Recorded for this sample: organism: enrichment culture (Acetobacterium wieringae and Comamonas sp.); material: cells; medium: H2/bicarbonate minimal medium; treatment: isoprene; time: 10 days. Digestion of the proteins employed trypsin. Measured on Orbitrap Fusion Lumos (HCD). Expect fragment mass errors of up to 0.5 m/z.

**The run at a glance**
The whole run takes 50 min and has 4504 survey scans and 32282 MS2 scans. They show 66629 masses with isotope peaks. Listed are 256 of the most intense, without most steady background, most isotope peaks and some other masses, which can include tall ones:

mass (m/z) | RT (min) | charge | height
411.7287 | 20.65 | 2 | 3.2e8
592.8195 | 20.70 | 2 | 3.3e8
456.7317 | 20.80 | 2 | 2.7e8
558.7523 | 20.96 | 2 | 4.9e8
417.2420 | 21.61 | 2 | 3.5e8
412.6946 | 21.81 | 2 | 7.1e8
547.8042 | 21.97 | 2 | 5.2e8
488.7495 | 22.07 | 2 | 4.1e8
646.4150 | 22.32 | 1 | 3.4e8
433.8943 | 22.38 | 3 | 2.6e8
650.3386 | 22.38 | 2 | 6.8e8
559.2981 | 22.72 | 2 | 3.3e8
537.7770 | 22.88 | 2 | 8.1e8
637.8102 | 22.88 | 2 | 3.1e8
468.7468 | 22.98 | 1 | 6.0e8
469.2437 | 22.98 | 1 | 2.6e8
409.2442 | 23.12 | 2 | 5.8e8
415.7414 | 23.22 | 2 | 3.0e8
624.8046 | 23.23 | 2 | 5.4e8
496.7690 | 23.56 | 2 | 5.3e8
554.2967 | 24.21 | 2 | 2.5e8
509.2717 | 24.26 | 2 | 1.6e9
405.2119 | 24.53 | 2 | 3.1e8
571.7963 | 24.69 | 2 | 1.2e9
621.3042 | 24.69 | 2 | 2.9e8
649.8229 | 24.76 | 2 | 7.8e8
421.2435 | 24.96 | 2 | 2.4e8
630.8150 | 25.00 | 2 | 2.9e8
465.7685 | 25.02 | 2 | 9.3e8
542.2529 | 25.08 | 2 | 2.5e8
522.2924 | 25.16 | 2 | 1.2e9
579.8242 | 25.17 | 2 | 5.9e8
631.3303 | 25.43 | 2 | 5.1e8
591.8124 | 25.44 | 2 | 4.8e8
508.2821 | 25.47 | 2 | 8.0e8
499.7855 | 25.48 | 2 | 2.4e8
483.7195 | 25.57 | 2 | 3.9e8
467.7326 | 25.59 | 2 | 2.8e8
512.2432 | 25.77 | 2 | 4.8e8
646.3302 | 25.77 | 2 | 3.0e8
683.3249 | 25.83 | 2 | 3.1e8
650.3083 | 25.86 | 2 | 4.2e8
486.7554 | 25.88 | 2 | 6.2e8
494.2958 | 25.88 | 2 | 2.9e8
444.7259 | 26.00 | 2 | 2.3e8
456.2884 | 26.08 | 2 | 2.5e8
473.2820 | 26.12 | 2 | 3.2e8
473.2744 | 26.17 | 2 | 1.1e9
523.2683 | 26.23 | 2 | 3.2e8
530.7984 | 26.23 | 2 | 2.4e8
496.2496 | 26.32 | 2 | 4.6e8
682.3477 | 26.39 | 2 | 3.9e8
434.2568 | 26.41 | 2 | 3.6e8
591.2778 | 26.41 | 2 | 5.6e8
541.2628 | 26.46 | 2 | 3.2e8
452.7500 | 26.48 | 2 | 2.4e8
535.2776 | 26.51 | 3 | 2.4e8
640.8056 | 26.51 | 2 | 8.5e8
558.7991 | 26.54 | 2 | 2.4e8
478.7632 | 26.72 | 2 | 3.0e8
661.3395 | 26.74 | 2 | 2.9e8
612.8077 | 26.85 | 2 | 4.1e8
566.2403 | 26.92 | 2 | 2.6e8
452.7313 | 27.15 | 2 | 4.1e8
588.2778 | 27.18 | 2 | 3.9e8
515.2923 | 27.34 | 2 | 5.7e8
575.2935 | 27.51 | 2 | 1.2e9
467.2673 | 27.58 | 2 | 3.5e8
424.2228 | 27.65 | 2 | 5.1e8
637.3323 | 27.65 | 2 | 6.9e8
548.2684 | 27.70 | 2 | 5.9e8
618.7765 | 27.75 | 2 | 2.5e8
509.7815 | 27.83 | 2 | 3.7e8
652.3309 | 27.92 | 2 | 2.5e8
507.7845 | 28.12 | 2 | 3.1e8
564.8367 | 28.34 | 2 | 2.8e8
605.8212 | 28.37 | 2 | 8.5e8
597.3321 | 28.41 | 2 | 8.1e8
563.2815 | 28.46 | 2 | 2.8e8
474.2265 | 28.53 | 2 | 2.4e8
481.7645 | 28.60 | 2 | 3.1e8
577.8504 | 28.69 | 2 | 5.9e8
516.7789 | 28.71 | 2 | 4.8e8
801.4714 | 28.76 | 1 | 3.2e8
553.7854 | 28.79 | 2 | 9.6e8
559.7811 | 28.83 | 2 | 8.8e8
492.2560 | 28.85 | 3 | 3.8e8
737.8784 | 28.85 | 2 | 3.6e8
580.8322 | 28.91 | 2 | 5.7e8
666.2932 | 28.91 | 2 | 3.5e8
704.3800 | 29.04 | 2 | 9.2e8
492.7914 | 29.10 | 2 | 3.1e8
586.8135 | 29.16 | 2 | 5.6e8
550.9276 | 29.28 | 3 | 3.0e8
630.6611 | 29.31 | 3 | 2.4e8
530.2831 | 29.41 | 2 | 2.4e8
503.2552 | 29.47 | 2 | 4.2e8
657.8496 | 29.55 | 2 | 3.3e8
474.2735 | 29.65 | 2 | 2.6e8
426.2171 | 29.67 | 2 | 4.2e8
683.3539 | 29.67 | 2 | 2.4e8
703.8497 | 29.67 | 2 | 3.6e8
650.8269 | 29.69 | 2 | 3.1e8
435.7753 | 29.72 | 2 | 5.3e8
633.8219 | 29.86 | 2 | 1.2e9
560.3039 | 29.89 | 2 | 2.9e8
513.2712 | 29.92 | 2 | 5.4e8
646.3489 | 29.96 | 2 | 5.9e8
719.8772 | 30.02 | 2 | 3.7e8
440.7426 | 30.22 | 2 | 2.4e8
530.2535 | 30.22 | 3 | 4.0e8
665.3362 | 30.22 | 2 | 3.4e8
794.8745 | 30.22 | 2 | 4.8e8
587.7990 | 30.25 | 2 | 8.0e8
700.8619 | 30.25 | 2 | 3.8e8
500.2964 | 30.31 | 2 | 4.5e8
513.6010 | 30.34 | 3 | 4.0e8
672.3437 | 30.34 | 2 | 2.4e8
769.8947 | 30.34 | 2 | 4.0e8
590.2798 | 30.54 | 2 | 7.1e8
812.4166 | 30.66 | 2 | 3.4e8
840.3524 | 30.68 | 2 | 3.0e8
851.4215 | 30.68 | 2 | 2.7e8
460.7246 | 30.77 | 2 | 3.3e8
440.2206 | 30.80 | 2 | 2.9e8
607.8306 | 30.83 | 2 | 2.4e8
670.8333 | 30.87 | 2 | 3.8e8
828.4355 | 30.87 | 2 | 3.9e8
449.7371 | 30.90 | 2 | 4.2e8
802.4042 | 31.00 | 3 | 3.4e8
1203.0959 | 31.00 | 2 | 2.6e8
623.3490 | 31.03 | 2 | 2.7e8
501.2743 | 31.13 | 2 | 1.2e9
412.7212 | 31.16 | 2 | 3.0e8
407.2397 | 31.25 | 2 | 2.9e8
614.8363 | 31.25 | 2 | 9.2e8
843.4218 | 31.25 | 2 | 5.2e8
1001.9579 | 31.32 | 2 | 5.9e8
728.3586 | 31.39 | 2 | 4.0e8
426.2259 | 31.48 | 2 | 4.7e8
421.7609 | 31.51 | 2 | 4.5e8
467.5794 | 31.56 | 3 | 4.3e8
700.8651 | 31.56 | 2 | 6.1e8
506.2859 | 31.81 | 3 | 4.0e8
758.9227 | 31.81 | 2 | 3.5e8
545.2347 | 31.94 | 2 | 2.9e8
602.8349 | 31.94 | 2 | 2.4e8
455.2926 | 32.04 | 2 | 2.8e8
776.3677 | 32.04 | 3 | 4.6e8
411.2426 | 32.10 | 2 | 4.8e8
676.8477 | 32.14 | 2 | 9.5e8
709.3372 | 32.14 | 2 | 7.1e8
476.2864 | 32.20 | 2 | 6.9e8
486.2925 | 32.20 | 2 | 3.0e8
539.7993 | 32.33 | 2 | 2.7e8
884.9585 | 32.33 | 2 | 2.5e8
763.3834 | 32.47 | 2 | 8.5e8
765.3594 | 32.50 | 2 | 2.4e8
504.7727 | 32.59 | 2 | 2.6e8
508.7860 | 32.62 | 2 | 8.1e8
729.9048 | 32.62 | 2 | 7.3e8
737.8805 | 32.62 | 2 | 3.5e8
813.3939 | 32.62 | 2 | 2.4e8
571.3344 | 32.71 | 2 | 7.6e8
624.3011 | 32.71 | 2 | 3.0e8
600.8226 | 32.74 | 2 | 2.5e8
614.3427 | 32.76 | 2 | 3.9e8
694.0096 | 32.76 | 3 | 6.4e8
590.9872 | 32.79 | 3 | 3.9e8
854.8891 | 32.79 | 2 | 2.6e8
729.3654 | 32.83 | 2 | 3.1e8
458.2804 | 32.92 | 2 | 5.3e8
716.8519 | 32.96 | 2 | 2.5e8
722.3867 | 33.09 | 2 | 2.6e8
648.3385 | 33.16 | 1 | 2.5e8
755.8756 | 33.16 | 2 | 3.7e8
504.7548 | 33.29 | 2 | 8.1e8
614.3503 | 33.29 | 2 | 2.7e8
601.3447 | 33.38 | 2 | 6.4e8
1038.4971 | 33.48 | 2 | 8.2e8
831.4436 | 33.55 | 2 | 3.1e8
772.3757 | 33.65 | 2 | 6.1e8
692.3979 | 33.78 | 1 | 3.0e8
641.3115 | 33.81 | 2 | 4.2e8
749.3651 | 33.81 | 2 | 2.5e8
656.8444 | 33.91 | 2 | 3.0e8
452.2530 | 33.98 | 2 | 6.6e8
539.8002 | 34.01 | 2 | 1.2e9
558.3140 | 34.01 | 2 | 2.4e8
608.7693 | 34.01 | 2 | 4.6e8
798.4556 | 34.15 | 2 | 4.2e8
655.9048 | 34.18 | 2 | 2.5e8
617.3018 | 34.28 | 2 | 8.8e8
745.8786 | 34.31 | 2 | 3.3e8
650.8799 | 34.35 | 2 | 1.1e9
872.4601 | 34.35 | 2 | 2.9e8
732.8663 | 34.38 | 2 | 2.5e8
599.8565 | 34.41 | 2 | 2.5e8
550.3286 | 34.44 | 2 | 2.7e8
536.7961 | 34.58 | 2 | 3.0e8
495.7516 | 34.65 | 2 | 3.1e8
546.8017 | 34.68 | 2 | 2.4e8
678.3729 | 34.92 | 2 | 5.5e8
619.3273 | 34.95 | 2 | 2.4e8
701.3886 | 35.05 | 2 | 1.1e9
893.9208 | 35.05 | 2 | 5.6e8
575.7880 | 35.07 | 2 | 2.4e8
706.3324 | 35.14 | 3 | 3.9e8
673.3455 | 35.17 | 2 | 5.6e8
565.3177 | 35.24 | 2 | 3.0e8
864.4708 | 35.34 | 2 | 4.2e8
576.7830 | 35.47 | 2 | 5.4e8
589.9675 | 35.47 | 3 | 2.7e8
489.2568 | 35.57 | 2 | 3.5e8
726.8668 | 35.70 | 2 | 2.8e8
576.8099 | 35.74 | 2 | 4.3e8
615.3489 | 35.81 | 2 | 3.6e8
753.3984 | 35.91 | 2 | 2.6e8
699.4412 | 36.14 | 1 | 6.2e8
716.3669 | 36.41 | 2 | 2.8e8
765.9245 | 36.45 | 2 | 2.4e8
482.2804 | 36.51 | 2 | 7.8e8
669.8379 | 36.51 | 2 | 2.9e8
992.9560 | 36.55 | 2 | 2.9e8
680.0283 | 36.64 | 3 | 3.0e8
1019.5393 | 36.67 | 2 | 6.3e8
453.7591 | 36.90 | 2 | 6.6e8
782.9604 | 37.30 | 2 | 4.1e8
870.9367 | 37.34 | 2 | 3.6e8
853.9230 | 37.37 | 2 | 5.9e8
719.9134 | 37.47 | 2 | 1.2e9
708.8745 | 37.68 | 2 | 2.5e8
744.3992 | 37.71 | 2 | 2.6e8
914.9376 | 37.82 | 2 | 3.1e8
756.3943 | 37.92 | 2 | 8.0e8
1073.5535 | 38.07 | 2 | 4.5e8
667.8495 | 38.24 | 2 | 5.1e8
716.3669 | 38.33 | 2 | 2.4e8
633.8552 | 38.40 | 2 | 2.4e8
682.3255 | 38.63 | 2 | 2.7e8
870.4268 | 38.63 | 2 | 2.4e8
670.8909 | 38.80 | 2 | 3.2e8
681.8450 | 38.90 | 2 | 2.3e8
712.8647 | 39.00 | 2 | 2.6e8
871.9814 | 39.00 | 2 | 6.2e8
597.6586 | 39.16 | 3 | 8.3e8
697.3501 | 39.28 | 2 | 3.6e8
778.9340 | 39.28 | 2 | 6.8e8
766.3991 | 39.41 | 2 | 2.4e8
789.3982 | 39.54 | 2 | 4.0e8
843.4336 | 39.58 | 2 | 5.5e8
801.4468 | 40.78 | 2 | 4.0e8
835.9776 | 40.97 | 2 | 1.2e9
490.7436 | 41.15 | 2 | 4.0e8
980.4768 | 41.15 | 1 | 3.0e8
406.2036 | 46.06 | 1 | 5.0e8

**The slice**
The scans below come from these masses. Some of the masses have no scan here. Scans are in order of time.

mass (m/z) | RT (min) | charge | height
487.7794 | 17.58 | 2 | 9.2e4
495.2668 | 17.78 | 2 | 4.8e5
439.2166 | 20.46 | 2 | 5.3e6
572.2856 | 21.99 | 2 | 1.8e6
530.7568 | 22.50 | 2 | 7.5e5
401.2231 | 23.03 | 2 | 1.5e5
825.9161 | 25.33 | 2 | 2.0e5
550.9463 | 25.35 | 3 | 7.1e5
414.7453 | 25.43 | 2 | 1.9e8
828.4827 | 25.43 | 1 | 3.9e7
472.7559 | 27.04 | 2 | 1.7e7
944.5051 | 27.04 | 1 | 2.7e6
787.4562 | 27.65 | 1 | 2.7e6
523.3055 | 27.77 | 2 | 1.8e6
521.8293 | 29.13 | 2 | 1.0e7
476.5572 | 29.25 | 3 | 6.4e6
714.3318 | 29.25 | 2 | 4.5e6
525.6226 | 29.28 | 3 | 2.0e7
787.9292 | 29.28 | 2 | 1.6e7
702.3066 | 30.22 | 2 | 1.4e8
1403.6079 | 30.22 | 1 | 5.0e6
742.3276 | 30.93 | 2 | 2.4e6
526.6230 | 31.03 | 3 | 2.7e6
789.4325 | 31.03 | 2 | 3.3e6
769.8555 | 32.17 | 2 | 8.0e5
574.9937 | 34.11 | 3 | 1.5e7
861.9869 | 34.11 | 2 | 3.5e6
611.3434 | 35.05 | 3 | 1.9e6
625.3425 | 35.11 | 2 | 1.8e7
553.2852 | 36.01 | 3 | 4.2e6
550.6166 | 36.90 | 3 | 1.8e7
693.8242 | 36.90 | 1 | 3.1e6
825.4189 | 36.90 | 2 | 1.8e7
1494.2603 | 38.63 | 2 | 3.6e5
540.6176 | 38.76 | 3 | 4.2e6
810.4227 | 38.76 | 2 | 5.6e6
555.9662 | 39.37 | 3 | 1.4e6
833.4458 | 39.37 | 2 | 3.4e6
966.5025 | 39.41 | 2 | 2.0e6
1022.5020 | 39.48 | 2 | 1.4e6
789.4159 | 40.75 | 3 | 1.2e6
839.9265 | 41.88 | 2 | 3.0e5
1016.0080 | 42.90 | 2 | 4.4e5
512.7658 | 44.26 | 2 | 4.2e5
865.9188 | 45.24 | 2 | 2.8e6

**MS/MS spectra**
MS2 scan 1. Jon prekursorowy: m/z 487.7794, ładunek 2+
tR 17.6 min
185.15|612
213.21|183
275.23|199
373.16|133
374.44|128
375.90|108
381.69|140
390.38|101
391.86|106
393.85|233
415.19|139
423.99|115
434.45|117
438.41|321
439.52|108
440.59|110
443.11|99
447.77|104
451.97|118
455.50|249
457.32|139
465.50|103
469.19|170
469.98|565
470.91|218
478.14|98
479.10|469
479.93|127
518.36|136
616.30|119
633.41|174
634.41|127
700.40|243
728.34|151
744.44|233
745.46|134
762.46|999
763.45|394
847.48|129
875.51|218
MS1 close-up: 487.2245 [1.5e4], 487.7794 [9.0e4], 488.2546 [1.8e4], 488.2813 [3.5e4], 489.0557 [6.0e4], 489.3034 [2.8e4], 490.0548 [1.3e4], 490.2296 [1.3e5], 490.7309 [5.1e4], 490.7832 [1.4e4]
Best match: VIEDKDKK
Match confidence: 0.99
Also possible: -
Labelled peaks: 762.46: y(6), 185.15: a(2), 479.10: precursor-H2O^2, 763.45: y(6) iso1, 438.41: y(7)^2, 700.40: b(6), 744.44: y(6)-H2O, 875.51: y(7), 275.23: y(2), 213.21: b(2), 633.41: y(5), 457.32: b(4), 518.36: y(4), 390.38: y(3)

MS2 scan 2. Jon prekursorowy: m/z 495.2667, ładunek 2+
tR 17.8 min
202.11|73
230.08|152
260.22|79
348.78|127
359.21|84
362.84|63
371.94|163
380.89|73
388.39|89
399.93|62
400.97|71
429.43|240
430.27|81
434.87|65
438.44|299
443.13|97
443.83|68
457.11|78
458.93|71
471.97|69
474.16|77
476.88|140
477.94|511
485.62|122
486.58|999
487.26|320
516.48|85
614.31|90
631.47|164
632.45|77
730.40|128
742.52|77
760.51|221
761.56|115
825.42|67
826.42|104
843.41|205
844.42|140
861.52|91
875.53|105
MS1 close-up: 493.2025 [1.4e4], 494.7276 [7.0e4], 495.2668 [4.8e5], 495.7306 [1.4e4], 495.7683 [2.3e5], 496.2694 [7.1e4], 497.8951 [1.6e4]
Best match: NDEDKKIK
Match confidence: 0.99
Also possible: -
Labelled peaks: 486.58: precursor-H2O^2, 438.44: y(7)^2, 429.43: y(7)-H2O^2, 760.51: y(6), 843.41: b(7), 631.47: y(5), 371.94: y(6)-H2O^2, 230.08: b(2), 844.42: b(7) iso1, 730.40: b(6), 761.56: y(6) iso1, 875.53: y(7), 826.42: b(7)-NH3, 388.39: y(3), 516.48: y(4), 359.21: b(3), 260.22: y(2), 457.11: b(4)-NH3, 474.16: b(4), 632.45: y(5) iso1, 742.52: y(6)-H2O, 202.11: a(2), 380.89: y(6)^2, 825.42: b(7)-H2O

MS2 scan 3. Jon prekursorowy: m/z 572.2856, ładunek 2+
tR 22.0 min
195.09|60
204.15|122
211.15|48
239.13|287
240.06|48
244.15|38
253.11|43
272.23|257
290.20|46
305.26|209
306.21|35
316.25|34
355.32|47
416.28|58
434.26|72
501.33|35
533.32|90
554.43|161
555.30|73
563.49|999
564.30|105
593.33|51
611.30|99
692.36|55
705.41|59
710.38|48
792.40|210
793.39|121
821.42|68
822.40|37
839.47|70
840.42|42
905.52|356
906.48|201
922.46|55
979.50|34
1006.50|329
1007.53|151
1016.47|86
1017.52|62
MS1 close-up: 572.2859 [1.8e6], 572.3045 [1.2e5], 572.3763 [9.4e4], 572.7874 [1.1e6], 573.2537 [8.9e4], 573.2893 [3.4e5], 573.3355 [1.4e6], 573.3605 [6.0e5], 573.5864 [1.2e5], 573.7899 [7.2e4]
Best match: HTISGDVETGK
Match confidence: 0.99
Also possible: -
Labelled peaks: 563.49: precursor-H2O^2, 905.52: y(9), 1006.50: y(10), 239.13: b(2), 792.40: y(8), 305.26: y(3), 906.48: y(9) iso1, 1007.53: y(10) iso1, 204.15: y(2), 793.39: y(8) iso1, 611.30: b(6), 533.32: y(5), 434.26: y(4), 839.47: b(8), 821.42: b(8)-H2O, 705.41: y(7), 416.28: y(4)-H2O, 692.36: b(7)-H2O, 922.46: b(9)-H2O, 593.33: b(6)-H2O, 211.15: a(2), 710.38: b(7), 840.42: b(8) iso1, 979.50: b(10)-H2O

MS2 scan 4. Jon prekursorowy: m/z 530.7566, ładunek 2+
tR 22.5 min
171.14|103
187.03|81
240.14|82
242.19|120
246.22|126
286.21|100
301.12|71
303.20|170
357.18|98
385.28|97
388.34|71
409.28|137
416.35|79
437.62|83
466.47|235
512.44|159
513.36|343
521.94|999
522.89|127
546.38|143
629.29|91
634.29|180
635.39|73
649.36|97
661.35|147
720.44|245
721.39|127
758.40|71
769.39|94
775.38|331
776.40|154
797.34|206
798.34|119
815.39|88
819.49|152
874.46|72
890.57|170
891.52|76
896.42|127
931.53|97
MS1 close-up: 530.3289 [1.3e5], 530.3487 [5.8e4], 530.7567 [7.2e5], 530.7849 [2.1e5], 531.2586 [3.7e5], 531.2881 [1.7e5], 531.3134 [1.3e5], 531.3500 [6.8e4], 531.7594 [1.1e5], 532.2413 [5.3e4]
Best match: EGVNDHYVK
Match confidence: 0.99
Also possible: -
Labelled peaks: 521.94: precursor-H2O^2, 775.38: y(6), 466.47: y(8)^2, 797.34: b(7)-H2O, 634.29: b(6)-H2O, 776.40: y(6) iso1, 661.35: y(5), 546.38: y(4), 409.28: y(3), 896.42: b(8)-H2O, 246.22: y(2), 286.21: b(3), 931.53: y(8), 815.39: b(7), 187.03: b(2), 874.46: y(7), 388.34: y(6)^2, 758.40: y(6)-NH3

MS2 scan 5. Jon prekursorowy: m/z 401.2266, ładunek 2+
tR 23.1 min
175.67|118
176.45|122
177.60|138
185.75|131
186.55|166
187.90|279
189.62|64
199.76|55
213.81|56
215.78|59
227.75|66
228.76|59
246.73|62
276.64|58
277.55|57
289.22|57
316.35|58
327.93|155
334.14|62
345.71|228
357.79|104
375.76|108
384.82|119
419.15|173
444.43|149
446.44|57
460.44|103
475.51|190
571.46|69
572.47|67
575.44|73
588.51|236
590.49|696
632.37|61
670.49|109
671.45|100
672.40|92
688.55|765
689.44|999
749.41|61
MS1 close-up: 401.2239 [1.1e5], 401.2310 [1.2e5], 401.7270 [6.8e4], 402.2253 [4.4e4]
Best match: unidentified

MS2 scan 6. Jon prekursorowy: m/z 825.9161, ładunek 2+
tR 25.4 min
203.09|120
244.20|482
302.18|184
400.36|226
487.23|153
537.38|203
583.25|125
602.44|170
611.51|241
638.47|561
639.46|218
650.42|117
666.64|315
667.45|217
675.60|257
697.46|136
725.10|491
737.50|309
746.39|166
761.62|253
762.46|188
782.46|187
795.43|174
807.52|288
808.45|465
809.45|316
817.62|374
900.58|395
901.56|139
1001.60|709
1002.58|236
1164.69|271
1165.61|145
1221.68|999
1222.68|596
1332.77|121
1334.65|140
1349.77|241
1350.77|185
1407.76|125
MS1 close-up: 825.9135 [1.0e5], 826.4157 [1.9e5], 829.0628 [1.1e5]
Best match: SDVQGYTYVTHRPK
Match confidence: 0.99
Also possible: -
Labelled peaks: 1221.68: y(10), 1001.60: y(8), 1222.68: y(10) iso1, 638.47: y(5), 725.10: y(12)^2, 244.20: y(2), 900.58: y(7), 666.64: y(11)-H2O^2, 737.50: y(6), 1164.69: y(9), 675.60: y(11)^2, 611.51: y(10)^2, 1349.77: y(11), 1002.58: y(8) iso1, 400.36: y(3), 639.46: y(5) iso1, 537.38: y(4), 782.46: y(13)^2, 1350.77: y(11) iso1, 302.18: b(3), 602.44: y(10)-H2O^2, 487.23: b(5), 1165.61: y(9) iso1, 901.56: y(7) iso1, 1407.76: b(12), 1332.77: y(11)-NH3, 203.09: b(2), 650.42: b(6)

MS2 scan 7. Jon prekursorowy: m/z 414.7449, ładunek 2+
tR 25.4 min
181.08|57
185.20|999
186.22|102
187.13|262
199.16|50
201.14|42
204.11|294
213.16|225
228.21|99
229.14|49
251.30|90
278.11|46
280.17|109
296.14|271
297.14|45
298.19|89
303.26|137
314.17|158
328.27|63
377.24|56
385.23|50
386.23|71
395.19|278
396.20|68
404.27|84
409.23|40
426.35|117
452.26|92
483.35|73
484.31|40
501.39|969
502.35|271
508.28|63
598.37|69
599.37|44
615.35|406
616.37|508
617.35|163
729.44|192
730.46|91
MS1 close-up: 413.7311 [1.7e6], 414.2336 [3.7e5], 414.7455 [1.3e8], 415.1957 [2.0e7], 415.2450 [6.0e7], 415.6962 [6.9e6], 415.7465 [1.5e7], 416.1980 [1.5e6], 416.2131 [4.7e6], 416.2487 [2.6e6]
Best match: VIDPTVKG
Match confidence: 0.99
Also possible: -
Labelled peaks: 185.20: a(2), 501.39: y(5), 616.37: y(6), 204.11: y(2), 502.35: y(5) iso1, 187.13: y(2)-NH3, 213.16: b(2), 729.44: y(7), 617.35: y(6) iso1, 303.26: y(3), 730.46: y(7) iso1, 251.30: y(5)^2, 404.27: y(4), 483.35: y(5)-H2O, 386.23: y(4)-H2O, 598.37: y(6)-H2O, 508.28: b(5)-H2O, 328.27: b(3)

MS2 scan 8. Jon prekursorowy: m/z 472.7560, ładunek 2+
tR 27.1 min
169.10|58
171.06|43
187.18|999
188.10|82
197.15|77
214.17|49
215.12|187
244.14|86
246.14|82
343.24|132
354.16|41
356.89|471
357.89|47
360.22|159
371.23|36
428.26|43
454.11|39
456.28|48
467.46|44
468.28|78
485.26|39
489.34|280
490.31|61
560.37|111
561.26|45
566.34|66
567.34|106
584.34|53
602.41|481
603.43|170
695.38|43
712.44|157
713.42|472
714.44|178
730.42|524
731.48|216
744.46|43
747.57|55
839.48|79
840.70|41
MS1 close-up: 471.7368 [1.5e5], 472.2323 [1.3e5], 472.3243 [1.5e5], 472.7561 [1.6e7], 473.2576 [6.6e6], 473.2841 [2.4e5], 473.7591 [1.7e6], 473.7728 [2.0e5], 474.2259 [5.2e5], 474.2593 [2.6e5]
Best match: DVQLENVK
Match confidence: 0.95
Also possible: -
Labelled peaks: 187.18: a(2), 730.42: y(6), 602.41: y(5), 713.42: y(6)-NH3, 356.89: y(6)-H2O^2, 489.34: y(4), 731.48: y(6) iso1, 215.12: b(2), 714.44: y(6)-NH3 iso1, 603.43: y(5) iso1, 360.22: y(3), 712.44: y(6)-H2O, 343.24: b(3) or y(3)-NH3, 567.34: b(5)-H2O, 246.14: y(2), 197.15: b(2)-H2O, 490.31: y(4) iso1, 584.34: y(5)-H2O, 456.28: b(4), 428.26: a(4)

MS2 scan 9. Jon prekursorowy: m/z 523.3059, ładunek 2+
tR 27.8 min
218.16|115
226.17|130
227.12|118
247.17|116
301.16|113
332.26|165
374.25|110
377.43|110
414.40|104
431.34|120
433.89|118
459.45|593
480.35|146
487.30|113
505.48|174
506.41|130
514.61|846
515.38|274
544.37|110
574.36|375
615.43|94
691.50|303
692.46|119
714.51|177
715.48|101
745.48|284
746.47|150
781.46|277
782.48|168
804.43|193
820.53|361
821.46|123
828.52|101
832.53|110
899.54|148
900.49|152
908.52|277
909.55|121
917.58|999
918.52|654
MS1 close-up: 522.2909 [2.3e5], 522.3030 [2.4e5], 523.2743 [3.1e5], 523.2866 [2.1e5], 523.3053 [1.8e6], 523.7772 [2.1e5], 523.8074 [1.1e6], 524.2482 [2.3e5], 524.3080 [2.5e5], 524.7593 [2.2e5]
Best match: KPEFLVNAK
Match confidence: 0.99
Also possible: -
Labelled peaks: 917.58: y(8), 514.61: precursor-H2O^2, 918.52: y(8) iso1, 459.45: y(8)^2, 820.53: y(7), 691.50: y(6), 714.51: b(6), 332.26: y(3), 899.54: b(8), 226.17: b(2), 821.46: y(7) iso1, 431.34: y(4), 692.46: y(6) iso1, 218.16: y(2), 544.37: y(5), 828.52: b(7), 715.48: b(6) iso1, 615.43: b(5)

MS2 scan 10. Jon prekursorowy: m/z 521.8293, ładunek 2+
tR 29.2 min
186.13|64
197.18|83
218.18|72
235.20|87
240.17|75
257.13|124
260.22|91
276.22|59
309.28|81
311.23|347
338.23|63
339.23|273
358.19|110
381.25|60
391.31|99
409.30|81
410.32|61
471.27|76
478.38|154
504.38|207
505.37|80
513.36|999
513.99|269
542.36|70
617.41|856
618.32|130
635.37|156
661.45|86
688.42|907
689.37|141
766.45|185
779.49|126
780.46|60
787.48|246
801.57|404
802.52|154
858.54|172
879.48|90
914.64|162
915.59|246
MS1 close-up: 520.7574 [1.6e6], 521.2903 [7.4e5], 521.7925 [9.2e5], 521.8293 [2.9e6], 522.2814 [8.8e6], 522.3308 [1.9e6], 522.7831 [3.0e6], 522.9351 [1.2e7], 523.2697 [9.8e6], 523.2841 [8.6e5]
Best match: KILAIVEEK
Match confidence: 0.99
Also possible: -
Labelled peaks: 688.42: y(6), 617.41: y(5), 801.57: y(7), 504.38: y(4), 914.64: y(8), 802.52: y(7) iso1, 689.37: y(6) iso1, 618.32: y(5) iso1, 409.30: b(4)-NH3, 309.28: y(5)^2, 505.37: y(4) iso1, 338.23: b(3)-NH3, 276.22: y(2)

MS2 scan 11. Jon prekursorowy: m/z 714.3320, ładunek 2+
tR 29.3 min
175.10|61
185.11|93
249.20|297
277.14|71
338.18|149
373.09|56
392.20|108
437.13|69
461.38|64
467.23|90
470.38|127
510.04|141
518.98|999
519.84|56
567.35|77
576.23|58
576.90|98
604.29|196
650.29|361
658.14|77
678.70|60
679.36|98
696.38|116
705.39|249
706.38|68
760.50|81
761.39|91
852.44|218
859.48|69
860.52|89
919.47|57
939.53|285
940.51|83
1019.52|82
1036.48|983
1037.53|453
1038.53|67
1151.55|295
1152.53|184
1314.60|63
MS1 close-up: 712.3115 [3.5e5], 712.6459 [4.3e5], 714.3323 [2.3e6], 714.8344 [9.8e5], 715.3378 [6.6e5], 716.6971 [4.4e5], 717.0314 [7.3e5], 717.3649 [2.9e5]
Best match: LYDPSFTHEYR
Match confidence: 0.99
Also possible: -
Labelled peaks: 518.98: y(8)^2, 1036.48: y(8), 1037.53: y(8) iso1, 249.20: a(2), 1151.55: y(9), 939.53: y(7), 852.44: y(6), 604.29: y(4), 1152.53: y(9) iso1, 338.18: y(2), 470.38: y(7)^2, 392.20: b(3), 467.23: y(3), 940.51: y(7) iso1, 1019.52: y(8)-NH3, 658.14: y(10)^2, 567.35: y(9)-H2O^2, 277.14: b(2), 1314.60: y(10), 175.10: y(1)

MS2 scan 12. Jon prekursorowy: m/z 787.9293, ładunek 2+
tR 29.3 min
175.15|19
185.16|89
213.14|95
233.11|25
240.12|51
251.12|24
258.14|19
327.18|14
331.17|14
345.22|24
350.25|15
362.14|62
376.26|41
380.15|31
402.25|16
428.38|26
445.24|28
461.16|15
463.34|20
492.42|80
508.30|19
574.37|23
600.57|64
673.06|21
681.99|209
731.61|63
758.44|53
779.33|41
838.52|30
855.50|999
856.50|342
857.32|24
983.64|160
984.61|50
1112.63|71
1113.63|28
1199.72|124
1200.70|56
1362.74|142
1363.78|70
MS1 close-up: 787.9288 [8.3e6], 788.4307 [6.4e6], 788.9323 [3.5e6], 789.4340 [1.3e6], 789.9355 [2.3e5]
Best match: IVYSEKPGGLENLR
Match confidence: 0.99
Also possible: -
Labelled peaks: 855.50: y(8), 856.50: y(8) iso1, 681.99: y(12)^2, 983.64: y(9), 1362.74: y(12), 1199.72: y(11), 213.14: b(2), 185.16: a(2), 492.42: y(9)^2, 1112.63: y(10), 1363.78: y(12) iso1, 600.57: y(11)^2, 731.61: y(13)^2, 1200.70: y(11) iso1, 758.44: y(7), 984.61: y(9) iso1, 376.26: b(3), 838.52: y(8)-NH3, 445.24: b(4)-H2O, 1113.63: y(10) iso1, 428.38: y(8)^2, 574.37: b(5)-H2O, 673.06: y(12)-H2O^2, 463.34: b(4), 175.15: y(1), 402.25: y(3)

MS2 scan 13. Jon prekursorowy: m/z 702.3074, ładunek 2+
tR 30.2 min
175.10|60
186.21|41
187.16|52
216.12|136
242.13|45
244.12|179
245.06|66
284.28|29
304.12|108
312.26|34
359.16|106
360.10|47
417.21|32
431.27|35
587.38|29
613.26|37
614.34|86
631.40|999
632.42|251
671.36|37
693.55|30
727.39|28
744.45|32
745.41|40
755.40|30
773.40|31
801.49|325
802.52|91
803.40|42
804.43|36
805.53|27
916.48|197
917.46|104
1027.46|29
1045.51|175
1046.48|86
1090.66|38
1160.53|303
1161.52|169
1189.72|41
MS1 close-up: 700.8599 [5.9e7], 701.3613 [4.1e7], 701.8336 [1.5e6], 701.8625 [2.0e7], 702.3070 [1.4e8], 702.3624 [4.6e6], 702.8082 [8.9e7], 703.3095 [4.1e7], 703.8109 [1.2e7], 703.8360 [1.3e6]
Best match: GWDEDGIPTEER
Match confidence: 0.99
Also possible: -
Labelled peaks: 631.40: y(5), 801.49: y(7), 1160.53: y(10), 632.42: y(5) iso1, 916.48: y(8), 244.12: b(2), 1045.51: y(9), 1161.52: y(10) iso1, 216.12: a(2), 304.12: y(2), 359.16: b(3), 917.46: y(8) iso1, 802.52: y(7) iso1, 1046.48: y(9) iso1, 614.34: y(5)-NH3, 175.10: y(1), 745.41: a(7), 613.26: y(5)-H2O, 744.45: y(6), 773.40: b(7), 755.40: b(7)-H2O, 693.55: precursor-H2O^2, 1027.46: y(9)-H2O, 727.39: y(6)-NH3

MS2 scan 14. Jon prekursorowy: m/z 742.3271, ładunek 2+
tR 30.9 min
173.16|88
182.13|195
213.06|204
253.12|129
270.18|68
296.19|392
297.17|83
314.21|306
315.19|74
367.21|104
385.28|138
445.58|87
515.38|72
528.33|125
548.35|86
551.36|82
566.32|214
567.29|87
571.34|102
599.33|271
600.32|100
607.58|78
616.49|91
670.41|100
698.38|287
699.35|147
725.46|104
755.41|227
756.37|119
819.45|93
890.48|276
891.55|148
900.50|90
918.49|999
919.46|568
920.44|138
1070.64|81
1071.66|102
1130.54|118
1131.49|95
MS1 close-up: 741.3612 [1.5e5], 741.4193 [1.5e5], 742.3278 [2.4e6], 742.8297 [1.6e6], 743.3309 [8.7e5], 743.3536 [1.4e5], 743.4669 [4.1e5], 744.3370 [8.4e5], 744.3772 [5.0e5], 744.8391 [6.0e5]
Best match: FGADHAVGYPDTAY
Match confidence: 0.99
Also possible: -
Labelled peaks: 918.49: b(9), 919.46: b(9) iso1, 698.38: b(7), 890.48: a(9), 599.33: b(6), 755.41: b(8), 566.32: y(5), 182.13: y(1), 699.35: b(7) iso1, 253.12: y(2), 528.33: b(5), 756.37: b(8) iso1, 1130.54: b(11), 571.34: a(6), 600.32: b(6) iso1, 670.41: a(7), 1131.49: b(11) iso1, 616.49: b(12)^2, 900.50: b(9)-H2O, 567.29: y(5) iso1, 548.35: y(5)-H2O, 607.58: b(12)-H2O^2

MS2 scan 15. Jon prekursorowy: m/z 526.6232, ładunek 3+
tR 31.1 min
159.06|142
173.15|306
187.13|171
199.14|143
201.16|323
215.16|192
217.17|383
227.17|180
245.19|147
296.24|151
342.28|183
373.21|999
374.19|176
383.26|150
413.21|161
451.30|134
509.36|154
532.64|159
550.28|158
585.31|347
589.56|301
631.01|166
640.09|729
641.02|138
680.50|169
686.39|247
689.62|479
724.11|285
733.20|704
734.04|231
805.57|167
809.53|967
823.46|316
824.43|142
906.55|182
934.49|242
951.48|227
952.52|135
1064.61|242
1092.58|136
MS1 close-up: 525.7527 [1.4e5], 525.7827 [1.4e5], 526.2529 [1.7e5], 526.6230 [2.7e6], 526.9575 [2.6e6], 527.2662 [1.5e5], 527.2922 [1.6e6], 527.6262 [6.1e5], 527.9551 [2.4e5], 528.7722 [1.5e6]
Best match: LSVTLIQHTPDPEK
Match confidence: 0.99
Also possible: -
Labelled peaks: 373.21: y(3), 640.09: y(11)^2, 733.20: y(13)^2, 689.62: y(12)^2, 585.31: y(5), 201.16: b(2), 823.46: y(7), 173.15: a(2), 589.56: y(10)^2, 724.11: y(13)-H2O^2, 686.39: y(6), 1064.61: y(9), 934.49: y(8)-NH3, 951.48: y(8), 374.19: y(3) iso1, 187.13: y(3)^2, 680.50: y(12)-H2O^2, 631.01: y(11)-H2O^2, 532.64: y(9)^2, 383.26: b(4)-H2O, 824.43: y(7) iso1, 952.52: y(8) iso1

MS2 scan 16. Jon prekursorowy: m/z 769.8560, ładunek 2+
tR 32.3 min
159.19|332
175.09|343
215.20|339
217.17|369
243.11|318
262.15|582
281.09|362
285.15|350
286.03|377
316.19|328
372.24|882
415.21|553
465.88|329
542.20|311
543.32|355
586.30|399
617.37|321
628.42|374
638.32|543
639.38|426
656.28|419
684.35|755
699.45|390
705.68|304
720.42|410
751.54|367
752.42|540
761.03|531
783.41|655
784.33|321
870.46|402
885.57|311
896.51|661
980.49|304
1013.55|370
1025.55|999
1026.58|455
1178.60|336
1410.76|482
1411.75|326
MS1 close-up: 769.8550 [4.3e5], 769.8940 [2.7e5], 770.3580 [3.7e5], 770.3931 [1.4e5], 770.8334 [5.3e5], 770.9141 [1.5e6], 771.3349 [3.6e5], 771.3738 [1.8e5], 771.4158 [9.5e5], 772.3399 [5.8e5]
Best match: KPSMDFLEDDVDK
Match confidence: 0.90
Also possible: -
Labelled peaks: 262.15: y(2), 761.03: precursor-H2O^2, 1410.76: y(12), 720.42: y(6), 285.15: a(3), 1178.60: b(10), 1411.75: y(12) iso1, 980.49: y(8)

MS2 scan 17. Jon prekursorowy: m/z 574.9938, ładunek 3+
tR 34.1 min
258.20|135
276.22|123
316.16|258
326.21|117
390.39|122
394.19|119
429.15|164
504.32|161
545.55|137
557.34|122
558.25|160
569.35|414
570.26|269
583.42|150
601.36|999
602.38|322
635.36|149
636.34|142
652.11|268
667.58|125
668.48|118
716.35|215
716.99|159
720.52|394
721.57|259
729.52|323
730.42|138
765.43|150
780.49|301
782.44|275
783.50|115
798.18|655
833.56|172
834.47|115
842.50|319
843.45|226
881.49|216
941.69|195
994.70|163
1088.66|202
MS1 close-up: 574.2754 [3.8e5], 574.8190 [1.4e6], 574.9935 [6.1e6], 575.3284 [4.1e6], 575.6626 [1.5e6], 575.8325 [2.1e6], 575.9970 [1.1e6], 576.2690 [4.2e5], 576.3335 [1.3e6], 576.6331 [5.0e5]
Best match: KYETLFVLKPDLEK
Match confidence: 0.99
Also possible: -
Labelled peaks: 601.36: y(5), 798.18: y(13)^2, 569.35: precursor-H2O^3, 729.52: y(6), 602.38: y(5) iso1, 842.50: y(7), 782.44: b(6), 652.11: y(11)^2, 881.49: b(7), 716.35: y(12)^2, 1088.66: y(9), 941.69: y(8), 994.70: b(8), 504.32: y(4), 583.42: y(5)-H2O, 765.43: b(6)-NH3, 635.36: b(5), 730.42: y(6) iso1, 258.20: y(2)-H2O, 276.22: y(2), 783.50: b(6) iso1

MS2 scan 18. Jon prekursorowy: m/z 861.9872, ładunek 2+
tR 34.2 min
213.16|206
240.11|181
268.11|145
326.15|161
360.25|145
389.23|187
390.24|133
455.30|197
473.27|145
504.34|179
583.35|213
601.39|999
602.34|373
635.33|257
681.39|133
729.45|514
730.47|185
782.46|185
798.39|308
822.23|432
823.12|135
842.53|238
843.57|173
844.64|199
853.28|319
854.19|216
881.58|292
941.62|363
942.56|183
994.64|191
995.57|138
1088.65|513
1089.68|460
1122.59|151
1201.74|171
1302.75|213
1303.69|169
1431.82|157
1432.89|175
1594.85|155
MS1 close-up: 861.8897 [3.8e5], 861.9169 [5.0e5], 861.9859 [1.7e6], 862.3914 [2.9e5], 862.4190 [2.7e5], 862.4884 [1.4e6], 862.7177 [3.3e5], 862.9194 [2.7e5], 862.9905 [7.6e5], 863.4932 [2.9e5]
The same neutral mass as scan 17, in a different charge state and at about the same time. Shared peaks include scan 17's b(8), y(4), y(5), y(6), y(7), y(8), y(9) and y(13)^2.
Best match: KYETLFVLKPDLEK
Match confidence: 0.99
Also possible: -
Labelled peaks: 601.39: y(5), 729.45: y(6), 1088.65: y(9), 602.34: y(5) iso1, 941.62: y(8), 853.28: precursor-H2O^2, 798.39: y(13)^2, 881.58: b(7), 635.33: b(5), 842.53: y(7), 583.35: y(5)-H2O, 1302.75: y(11), 994.64: b(8), 389.23: y(3), 782.46: b(6), 730.47: y(6) iso1, 942.56: y(8) iso1, 504.34: y(4), 1432.89: y(12) iso1, 1201.74: y(10), 1303.69: y(11) iso1, 1431.82: y(12), 1594.85: y(13), 1122.59: b(9), 995.57: b(8) iso1

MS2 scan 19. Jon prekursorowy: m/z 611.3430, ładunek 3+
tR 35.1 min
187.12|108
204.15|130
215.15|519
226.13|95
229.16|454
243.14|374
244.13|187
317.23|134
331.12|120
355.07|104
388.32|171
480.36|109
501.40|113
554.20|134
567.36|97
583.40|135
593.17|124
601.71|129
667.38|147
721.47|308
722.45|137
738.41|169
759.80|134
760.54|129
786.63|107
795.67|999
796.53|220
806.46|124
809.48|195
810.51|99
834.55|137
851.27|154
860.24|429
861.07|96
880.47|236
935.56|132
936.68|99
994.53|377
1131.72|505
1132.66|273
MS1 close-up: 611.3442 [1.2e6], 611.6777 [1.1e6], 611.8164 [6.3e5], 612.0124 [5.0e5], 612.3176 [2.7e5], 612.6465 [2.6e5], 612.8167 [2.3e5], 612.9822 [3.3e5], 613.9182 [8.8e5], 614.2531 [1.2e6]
Best match: IEAGSDKPVTLGYLALGK
Match confidence: 0.99
Also possible: -
Labelled peaks: 795.67: y(16)^2, 215.15: a(2), 1131.72: y(11), 860.24: y(17)^2, 243.14: b(2), 721.47: y(7), 1132.66: y(11) iso1, 880.47: b(9)-NH3, 388.32: y(4), 834.55: y(8), 722.45: y(7) iso1, 759.80: y(15)^2, 317.23: y(3), 935.56: y(9), 204.15: y(2), 501.40: y(5), 187.12: y(2)-NH3, 786.63: y(16)-H2O^2, 936.68: y(9) iso1

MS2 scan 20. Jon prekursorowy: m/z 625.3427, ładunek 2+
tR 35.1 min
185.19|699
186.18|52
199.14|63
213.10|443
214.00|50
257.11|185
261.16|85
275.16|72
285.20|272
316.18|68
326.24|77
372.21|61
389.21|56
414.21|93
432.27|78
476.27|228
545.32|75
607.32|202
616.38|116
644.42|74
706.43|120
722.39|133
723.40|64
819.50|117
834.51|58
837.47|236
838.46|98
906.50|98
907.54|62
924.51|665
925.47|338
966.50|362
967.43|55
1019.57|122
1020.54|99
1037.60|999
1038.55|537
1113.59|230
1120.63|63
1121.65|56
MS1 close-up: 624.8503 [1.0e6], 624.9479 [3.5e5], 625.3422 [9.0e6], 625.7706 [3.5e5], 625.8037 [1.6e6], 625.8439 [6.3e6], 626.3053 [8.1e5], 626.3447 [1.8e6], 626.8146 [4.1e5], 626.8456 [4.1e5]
Best match: VILSDVFSQGGK
Match confidence: 0.99
Also possible: -
Labelled peaks: 1037.60: y(10), 185.19: a(2), 924.51: y(9), 1038.55: y(10) iso1, 213.10: b(2), 925.47: y(9) iso1, 837.47: y(8), 476.27: y(5), 722.39: y(7), 1019.57: y(10)-H2O, 819.50: y(8)-H2O, 616.38: precursor-H2O^2, 838.46: y(8) iso1, 906.50: y(9)-H2O, 261.16: y(3), 326.24: b(3), 723.40: y(7) iso1, 907.54: y(9)-H2O iso1, 372.21: y(4)-NH3, 389.21: y(4)

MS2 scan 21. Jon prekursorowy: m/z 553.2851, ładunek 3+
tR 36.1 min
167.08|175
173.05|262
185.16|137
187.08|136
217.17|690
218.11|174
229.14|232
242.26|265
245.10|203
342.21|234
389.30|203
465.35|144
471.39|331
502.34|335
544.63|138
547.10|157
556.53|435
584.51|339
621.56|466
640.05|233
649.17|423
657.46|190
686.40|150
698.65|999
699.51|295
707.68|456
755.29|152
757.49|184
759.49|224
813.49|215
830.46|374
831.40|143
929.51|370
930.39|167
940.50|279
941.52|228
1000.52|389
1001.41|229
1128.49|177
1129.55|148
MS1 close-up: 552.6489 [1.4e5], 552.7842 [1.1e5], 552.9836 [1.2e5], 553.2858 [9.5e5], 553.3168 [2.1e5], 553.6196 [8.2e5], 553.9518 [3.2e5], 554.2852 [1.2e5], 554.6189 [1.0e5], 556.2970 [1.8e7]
Best match: MLTALQAVMDHTQAK
Match confidence: 0.99
Also possible: -
Labelled peaks: 217.17: a(2), 621.56: y(11)^2, 707.68: y(13)^2, 1000.52: y(9), 830.46: y(7), 929.51: y(8), 584.51: y(5), 471.39: b(9)-H2O^2, 1001.41: y(9) iso1, 245.10: b(2), 389.30: a(4), 1128.49: y(10), 930.39: y(8) iso1, 1129.55: y(10) iso1, 465.35: y(8)^2, 831.40: y(7) iso1

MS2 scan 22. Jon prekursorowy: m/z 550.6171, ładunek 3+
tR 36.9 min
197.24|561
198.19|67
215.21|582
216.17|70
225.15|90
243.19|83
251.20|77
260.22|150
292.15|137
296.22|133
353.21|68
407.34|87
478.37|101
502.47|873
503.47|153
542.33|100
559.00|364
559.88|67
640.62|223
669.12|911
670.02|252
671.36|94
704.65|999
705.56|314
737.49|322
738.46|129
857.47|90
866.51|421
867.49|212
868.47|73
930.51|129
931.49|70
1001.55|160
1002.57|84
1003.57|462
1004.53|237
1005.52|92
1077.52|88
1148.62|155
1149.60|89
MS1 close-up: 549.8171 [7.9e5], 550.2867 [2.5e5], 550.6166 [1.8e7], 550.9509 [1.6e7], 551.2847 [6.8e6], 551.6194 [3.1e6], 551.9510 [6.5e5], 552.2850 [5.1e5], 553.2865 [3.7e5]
Best match: EIAGYIHEGAMAFLK
Match confidence: 0.99
Also possible: -
Labelled peaks: 704.65: y(13)^2, 669.12: y(12)^2, 502.47: y(9)^2, 215.21: a(2), 1003.57: y(9), 866.51: y(8), 559.00: y(10)^2, 737.49: y(7), 1004.53: y(9) iso1, 640.62: y(11)^2, 867.49: y(8) iso1, 260.22: y(2), 296.22: b(3)-H2O, 738.46: y(7) iso1, 478.37: y(4), 225.15: b(2)-H2O, 407.34: y(3), 243.19: b(2), 353.21: b(4)-H2O

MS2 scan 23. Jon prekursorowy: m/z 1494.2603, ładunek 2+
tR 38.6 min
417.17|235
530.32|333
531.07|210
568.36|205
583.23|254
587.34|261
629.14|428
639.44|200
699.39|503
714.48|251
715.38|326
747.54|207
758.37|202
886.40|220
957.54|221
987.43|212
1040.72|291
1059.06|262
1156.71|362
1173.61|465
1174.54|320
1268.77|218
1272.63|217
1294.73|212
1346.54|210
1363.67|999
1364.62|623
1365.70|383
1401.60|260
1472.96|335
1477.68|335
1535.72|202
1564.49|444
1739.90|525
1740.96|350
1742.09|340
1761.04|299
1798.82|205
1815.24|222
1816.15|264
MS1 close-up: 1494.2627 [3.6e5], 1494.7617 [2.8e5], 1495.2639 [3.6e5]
Best match: AVLDSNVMTNQNTQAQVDTATAAILAAQK
Match confidence: 0.90
Also possible: -
Labelled peaks: 699.39: b(7), 1173.61: b(11) or y(12), 530.32: y(5), 1040.72: y(11)-H2O, 583.23: b(6)-NH3, 714.48: y(7), 417.17: y(4), 957.54: y(10), 886.40: y(9), 1272.63: y(13)

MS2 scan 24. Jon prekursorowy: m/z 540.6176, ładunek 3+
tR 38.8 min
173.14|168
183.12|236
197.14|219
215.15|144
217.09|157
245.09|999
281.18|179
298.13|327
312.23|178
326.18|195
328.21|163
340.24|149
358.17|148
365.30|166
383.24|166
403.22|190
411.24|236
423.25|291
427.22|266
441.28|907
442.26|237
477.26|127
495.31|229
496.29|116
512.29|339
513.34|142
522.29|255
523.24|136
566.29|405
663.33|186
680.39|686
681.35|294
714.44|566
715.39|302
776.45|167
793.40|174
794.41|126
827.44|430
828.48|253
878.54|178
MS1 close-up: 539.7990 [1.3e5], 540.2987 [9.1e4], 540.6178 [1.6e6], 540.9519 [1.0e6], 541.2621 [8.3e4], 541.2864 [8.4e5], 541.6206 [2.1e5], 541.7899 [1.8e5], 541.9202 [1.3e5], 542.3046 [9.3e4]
Best match: KNNIEDILNYIDR
Match confidence: 0.90
Also possible: -
Labelled peaks: 680.39: y(5), 714.44: b(6), 827.44: b(7), 566.29: y(4), 715.39: b(6) iso1, 681.35: y(5) iso1, 828.48: b(7) iso1, 403.22: y(3), 663.33: y(5)-NH3, 793.40: y(6), 776.45: y(6)-NH3, 358.17: b(6)^2, 215.15: a(2)

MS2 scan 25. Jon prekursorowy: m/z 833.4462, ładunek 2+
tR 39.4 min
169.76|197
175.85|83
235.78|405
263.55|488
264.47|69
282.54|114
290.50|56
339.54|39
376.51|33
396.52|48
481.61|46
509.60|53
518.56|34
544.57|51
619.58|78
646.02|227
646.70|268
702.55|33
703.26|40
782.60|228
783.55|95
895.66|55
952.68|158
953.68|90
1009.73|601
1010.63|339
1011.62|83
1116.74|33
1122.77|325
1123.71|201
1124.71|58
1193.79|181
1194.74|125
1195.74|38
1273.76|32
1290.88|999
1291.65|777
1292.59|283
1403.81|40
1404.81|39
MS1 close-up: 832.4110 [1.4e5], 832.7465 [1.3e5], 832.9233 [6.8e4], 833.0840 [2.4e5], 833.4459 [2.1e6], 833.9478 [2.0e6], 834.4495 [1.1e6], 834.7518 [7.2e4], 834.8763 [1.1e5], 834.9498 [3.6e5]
Best match: VYIPALGGIYTVEDR
Match confidence: 0.99
Also possible: -
Labelled peaks: 1290.88: y(12), 1009.73: y(9), 263.55: b(2), 1010.63: y(9) iso1, 1122.77: y(10), 782.60: y(6), 646.02: y(12)^2, 1123.71: y(10) iso1, 1193.79: y(11), 952.68: y(8), 1194.74: y(11) iso1, 783.55: y(6) iso1, 953.68: y(8) iso1, 619.58: y(5), 290.50: y(2), 895.66: y(7), 544.57: b(5), 518.56: y(4), 376.51: b(3), 702.55: y(13)^2, 1273.76: y(12)-NH3

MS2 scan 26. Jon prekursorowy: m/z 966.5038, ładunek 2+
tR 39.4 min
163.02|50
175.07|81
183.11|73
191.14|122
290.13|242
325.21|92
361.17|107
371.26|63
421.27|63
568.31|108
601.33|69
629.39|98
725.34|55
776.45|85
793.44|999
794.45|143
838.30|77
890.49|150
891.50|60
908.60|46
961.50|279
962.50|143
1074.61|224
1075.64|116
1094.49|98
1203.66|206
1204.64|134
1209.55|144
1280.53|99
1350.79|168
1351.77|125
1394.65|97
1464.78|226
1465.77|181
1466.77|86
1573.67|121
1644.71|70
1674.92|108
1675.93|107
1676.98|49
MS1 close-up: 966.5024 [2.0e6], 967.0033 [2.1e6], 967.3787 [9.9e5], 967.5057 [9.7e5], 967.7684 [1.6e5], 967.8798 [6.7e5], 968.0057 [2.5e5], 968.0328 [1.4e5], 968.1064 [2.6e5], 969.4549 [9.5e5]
Best match: GVTPINFEIANFGSNPVR
Match confidence: 0.99
Also possible: -
Labelled peaks: 961.50: y(9), 1464.78: y(13), 1074.61: y(10), 1203.66: y(11), 1465.77: y(13) iso1, 1350.79: y(12), 890.49: y(8), 962.50: y(9) iso1, 1204.64: y(11) iso1, 1351.77: y(12) iso1, 1075.64: y(10) iso1, 1674.92: y(15), 1675.93: y(15) iso1, 629.39: y(6), 776.45: y(7), 175.07: y(1), 838.30: y(15)^2, 371.26: y(3), 891.50: y(8) iso1

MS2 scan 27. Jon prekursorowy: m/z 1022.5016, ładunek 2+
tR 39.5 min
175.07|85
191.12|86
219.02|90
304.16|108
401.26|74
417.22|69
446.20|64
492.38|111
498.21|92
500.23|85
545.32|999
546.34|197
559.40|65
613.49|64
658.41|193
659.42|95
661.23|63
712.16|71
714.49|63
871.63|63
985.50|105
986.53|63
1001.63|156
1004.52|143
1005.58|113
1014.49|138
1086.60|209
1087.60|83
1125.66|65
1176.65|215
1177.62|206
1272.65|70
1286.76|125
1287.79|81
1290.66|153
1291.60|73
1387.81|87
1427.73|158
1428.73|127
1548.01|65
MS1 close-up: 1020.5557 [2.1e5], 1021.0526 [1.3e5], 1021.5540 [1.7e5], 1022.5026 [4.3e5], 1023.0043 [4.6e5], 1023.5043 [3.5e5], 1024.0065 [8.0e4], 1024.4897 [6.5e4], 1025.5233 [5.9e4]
Best match: AFYDC[+57.0215]TSLTDVIIPDSVK
Match confidence: 0.99
Also possible: -
Labelled peaks: 545.32: y(5), 1086.60: y(10), 546.34: y(5) iso1, 658.41: y(6), 1286.76: y(12), 985.50: y(9), 659.42: y(6) iso1, 219.02: b(2), 1387.81: y(13), 191.12: a(2), 1087.60: y(10) iso1, 1287.79: y(12) iso1, 1548.01: y(14), 986.53: y(9) iso1

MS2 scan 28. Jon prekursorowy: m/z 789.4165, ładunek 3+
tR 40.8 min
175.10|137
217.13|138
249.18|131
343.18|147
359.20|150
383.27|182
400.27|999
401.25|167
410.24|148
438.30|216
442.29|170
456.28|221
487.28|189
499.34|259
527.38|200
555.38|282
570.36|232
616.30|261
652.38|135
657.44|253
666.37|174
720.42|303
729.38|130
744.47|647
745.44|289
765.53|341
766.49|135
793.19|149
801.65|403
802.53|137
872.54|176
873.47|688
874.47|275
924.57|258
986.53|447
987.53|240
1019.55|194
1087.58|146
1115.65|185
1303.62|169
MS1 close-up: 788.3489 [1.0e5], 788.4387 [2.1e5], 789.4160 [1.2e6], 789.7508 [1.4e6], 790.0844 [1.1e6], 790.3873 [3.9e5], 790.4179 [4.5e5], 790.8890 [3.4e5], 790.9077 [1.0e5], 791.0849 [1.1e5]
Best match: LGGLDVPIPFNQELESSAVPQR
Match confidence: 0.99
Also possible: -
Labelled peaks: 400.27: y(3), 873.47: y(8), 744.47: y(7), 986.53: y(9), 801.65: y(14)^2, 765.53: b(8), 745.44: y(7) iso1, 555.38: b(6), 874.47: y(8) iso1, 499.34: y(4), 657.44: y(6), 987.53: y(9) iso1, 570.36: y(5), 456.28: b(5), 438.30: b(5)-H2O, 527.38: a(6), 1115.65: y(10), 383.27: y(3)-NH3 or b(8)^2, 401.25: y(3) iso1, 1087.58: b(21)-H2O^2, 175.10: y(1), 766.49: b(8) iso1, 652.38: b(7)

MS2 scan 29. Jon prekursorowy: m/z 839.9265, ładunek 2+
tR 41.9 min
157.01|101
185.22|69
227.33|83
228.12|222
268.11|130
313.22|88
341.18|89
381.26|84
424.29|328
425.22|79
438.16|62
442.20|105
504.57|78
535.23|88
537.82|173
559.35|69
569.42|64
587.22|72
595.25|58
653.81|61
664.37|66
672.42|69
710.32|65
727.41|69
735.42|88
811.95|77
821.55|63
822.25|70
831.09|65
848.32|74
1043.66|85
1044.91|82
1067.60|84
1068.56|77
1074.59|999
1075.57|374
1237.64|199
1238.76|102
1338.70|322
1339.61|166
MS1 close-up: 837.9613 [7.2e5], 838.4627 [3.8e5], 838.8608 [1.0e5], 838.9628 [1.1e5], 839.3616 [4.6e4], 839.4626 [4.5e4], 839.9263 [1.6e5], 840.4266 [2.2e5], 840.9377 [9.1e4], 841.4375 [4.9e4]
Best match: [+43.0058]-LAITYPEIAEMQTR
Match confidence: 0.85
Also possible: another sequence or form (confidence 0.15)
Labelled peaks: 1074.59: y(9), 1075.57: y(9) iso1, 424.29: b(4)-H2O, 1338.70: y(11), 228.12: b(2), 1237.64: y(10), 537.82: y(9)^2, 1339.61: y(11) iso1, 442.20: b(4), 1238.76: y(10) iso1, 157.01: b(1), 341.18: b(3), 735.42: y(6), 535.23: y(4), 313.22: a(3), 425.22: b(4)-H2O iso1, 848.32: y(7), 587.22: b(5)-H2O, 664.37: y(5), 831.09: precursor-H2O^2

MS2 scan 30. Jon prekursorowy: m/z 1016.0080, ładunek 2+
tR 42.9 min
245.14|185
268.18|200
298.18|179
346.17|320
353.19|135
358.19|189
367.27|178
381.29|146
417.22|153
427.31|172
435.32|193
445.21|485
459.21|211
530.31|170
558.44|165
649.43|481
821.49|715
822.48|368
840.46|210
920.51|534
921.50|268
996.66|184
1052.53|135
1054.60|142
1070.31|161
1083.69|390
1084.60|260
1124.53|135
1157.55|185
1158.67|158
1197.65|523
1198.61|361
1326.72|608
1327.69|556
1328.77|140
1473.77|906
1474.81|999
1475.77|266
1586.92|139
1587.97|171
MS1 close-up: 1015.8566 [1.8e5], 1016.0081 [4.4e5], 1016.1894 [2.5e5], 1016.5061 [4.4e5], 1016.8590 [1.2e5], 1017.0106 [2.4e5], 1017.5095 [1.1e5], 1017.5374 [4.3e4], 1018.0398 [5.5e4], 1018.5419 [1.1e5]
Best match: VTDEIFENYVGDTLFLR
Match confidence: 0.99
Also possible: -
Labelled peaks: 1474.81: y(12) iso1, 1473.77: y(12), 821.49: y(7), 1326.72: y(11), 1327.69: y(11) iso1, 920.51: y(8), 1197.65: y(10), 445.21: b(4), 649.43: y(5), 1083.69: y(9), 822.48: y(7) iso1, 1198.61: y(10) iso1, 921.50: y(8) iso1, 1084.60: y(9) iso1, 435.32: y(3), 298.18: b(3)-H2O, 427.31: b(4)-H2O, 1587.97: y(13) iso1, 530.31: a(5), 558.44: b(5), 417.22: a(4), 1586.92: y(13)

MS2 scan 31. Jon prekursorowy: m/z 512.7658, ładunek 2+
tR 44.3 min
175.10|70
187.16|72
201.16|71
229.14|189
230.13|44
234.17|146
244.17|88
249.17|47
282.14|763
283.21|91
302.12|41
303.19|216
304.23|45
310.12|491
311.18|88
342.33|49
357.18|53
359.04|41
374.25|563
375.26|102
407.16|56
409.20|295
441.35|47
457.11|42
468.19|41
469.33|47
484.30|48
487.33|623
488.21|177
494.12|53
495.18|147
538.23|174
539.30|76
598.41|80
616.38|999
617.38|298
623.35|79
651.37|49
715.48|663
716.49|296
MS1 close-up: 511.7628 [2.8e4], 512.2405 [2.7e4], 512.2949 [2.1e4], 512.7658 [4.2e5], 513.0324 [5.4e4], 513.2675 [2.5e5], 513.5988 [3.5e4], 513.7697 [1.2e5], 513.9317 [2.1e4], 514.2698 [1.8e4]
Best match: RDHELAQR
Match confidence: 0.65
Also possible: another sequence or form (confidence 0.35)
Labelled peaks: 616.38: y(5), 487.33: y(4), 374.25: y(3), 617.38: y(5) iso1, 409.20: b(3), 303.19: y(2), 488.21: y(4) iso1, 538.23: b(4), 375.26: y(3) iso1, 244.17: a(2), 598.41: y(5)-H2O, 623.35: a(5), 539.30: b(4) iso1, 175.10: y(1), 357.18: y(3)-NH3, 651.37: b(5), 469.33: y(4)-H2O

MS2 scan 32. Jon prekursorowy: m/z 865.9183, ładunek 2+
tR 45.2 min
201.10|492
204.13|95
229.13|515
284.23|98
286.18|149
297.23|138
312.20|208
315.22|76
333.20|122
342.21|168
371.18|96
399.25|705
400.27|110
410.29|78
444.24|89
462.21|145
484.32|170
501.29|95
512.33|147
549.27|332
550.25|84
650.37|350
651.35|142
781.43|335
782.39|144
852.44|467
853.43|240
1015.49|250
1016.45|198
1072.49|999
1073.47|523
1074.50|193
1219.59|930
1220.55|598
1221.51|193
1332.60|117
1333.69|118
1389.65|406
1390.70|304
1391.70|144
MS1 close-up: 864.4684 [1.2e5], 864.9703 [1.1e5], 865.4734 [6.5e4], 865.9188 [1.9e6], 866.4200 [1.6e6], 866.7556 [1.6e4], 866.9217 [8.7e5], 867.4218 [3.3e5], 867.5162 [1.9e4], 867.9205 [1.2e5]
Best match: DLLGLFGYAMTSEEGK
Match confidence: 0.99
Also possible: -
Labelled peaks: 1072.49: y(10), 1219.59: y(11), 399.25: b(4), 1220.55: y(11) iso1, 1073.47: y(10) iso1, 229.13: b(2), 201.10: a(2), 852.44: y(8), 1389.65: y(13), 650.37: y(6), 781.43: y(7), 549.27: y(5), 1390.70: y(13) iso1, 1015.49: y(9), 853.43: y(8) iso1, 1016.45: y(9) iso1, 484.32: a(5), 342.21: b(3), 512.33: b(5), 462.21: y(4), 782.39: y(7) iso1, 651.35: y(6) iso1, 333.20: y(3), 1333.69: y(12) iso1, 1332.60: y(12), 400.27: b(4) iso1, 371.18: a(4), 204.13: y(2), 444.24: y(4)-H2O, 550.25: y(5) iso1, 315.22: y(3)-H2O

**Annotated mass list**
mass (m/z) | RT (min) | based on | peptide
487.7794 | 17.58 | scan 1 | VIEDKDKK
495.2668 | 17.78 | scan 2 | NDEDKKIK
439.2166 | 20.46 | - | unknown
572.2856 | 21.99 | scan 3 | HTISGDVETGK
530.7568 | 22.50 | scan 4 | EGVNDHYVK
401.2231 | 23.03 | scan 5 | unknown
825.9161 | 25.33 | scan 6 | SDVQGYTYVTHRPK
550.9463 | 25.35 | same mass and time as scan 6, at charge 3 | SDVQGYTYVTHRPK
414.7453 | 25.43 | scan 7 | VIDPTVKG
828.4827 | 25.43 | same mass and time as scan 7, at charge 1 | VIDPTVKG
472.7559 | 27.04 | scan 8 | DVQLENVK
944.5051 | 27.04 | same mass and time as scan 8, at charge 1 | DVQLENVK
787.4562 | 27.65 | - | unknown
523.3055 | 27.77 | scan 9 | KPEFLVNAK
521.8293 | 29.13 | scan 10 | KILAIVEEK
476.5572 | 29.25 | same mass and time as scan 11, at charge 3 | LYDPSFTHEYR
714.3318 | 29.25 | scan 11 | LYDPSFTHEYR
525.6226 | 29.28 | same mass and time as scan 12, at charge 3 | IVYSEKPGGLENLR
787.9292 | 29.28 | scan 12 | IVYSEKPGGLENLR
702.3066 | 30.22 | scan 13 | GWDEDGIPTEER
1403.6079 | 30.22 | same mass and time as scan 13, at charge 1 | GWDEDGIPTEER
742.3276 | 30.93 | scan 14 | FGADHAVGYPDTAY
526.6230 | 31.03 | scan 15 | LSVTLIQHTPDPEK
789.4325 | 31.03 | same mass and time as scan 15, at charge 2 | LSVTLIQHTPDPEK
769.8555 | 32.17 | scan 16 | KPSMDFLEDDVDK
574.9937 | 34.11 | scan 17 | KYETLFVLKPDLEK
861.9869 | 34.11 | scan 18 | KYETLFVLKPDLEK
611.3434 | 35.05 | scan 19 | IEAGSDKPVTLGYLALGK
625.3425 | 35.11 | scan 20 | VILSDVFSQGGK
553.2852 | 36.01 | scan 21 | MLTALQAVMDHTQAK
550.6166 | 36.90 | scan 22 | EIAGYIHEGAMAFLK
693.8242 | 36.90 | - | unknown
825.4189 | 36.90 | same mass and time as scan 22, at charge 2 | EIAGYIHEGAMAFLK
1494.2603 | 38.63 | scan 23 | AVLDSNVMTNQNTQAQVDTATAAILAAQK
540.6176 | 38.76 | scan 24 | KNNIEDILNYIDR
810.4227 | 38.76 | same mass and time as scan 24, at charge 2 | KNNIEDILNYIDR
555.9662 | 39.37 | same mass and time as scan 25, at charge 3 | VYIPALGGIYTVEDR
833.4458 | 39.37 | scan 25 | VYIPALGGIYTVEDR
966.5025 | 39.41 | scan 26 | GVTPINFEIANFGSNPVR
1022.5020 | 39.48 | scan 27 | AFYDC[+57.0215]TSLTDVIIPDSVK
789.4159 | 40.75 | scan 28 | LGGLDVPIPFNQELESSAVPQR
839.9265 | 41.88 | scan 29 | [+43.0058]-LAITYPEIAEMQTR
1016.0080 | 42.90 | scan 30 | VTDEIFENYVGDTLFLR
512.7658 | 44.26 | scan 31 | RDHELAQR (uncertain)
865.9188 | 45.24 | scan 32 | DLLGLFGYAMTSEEGK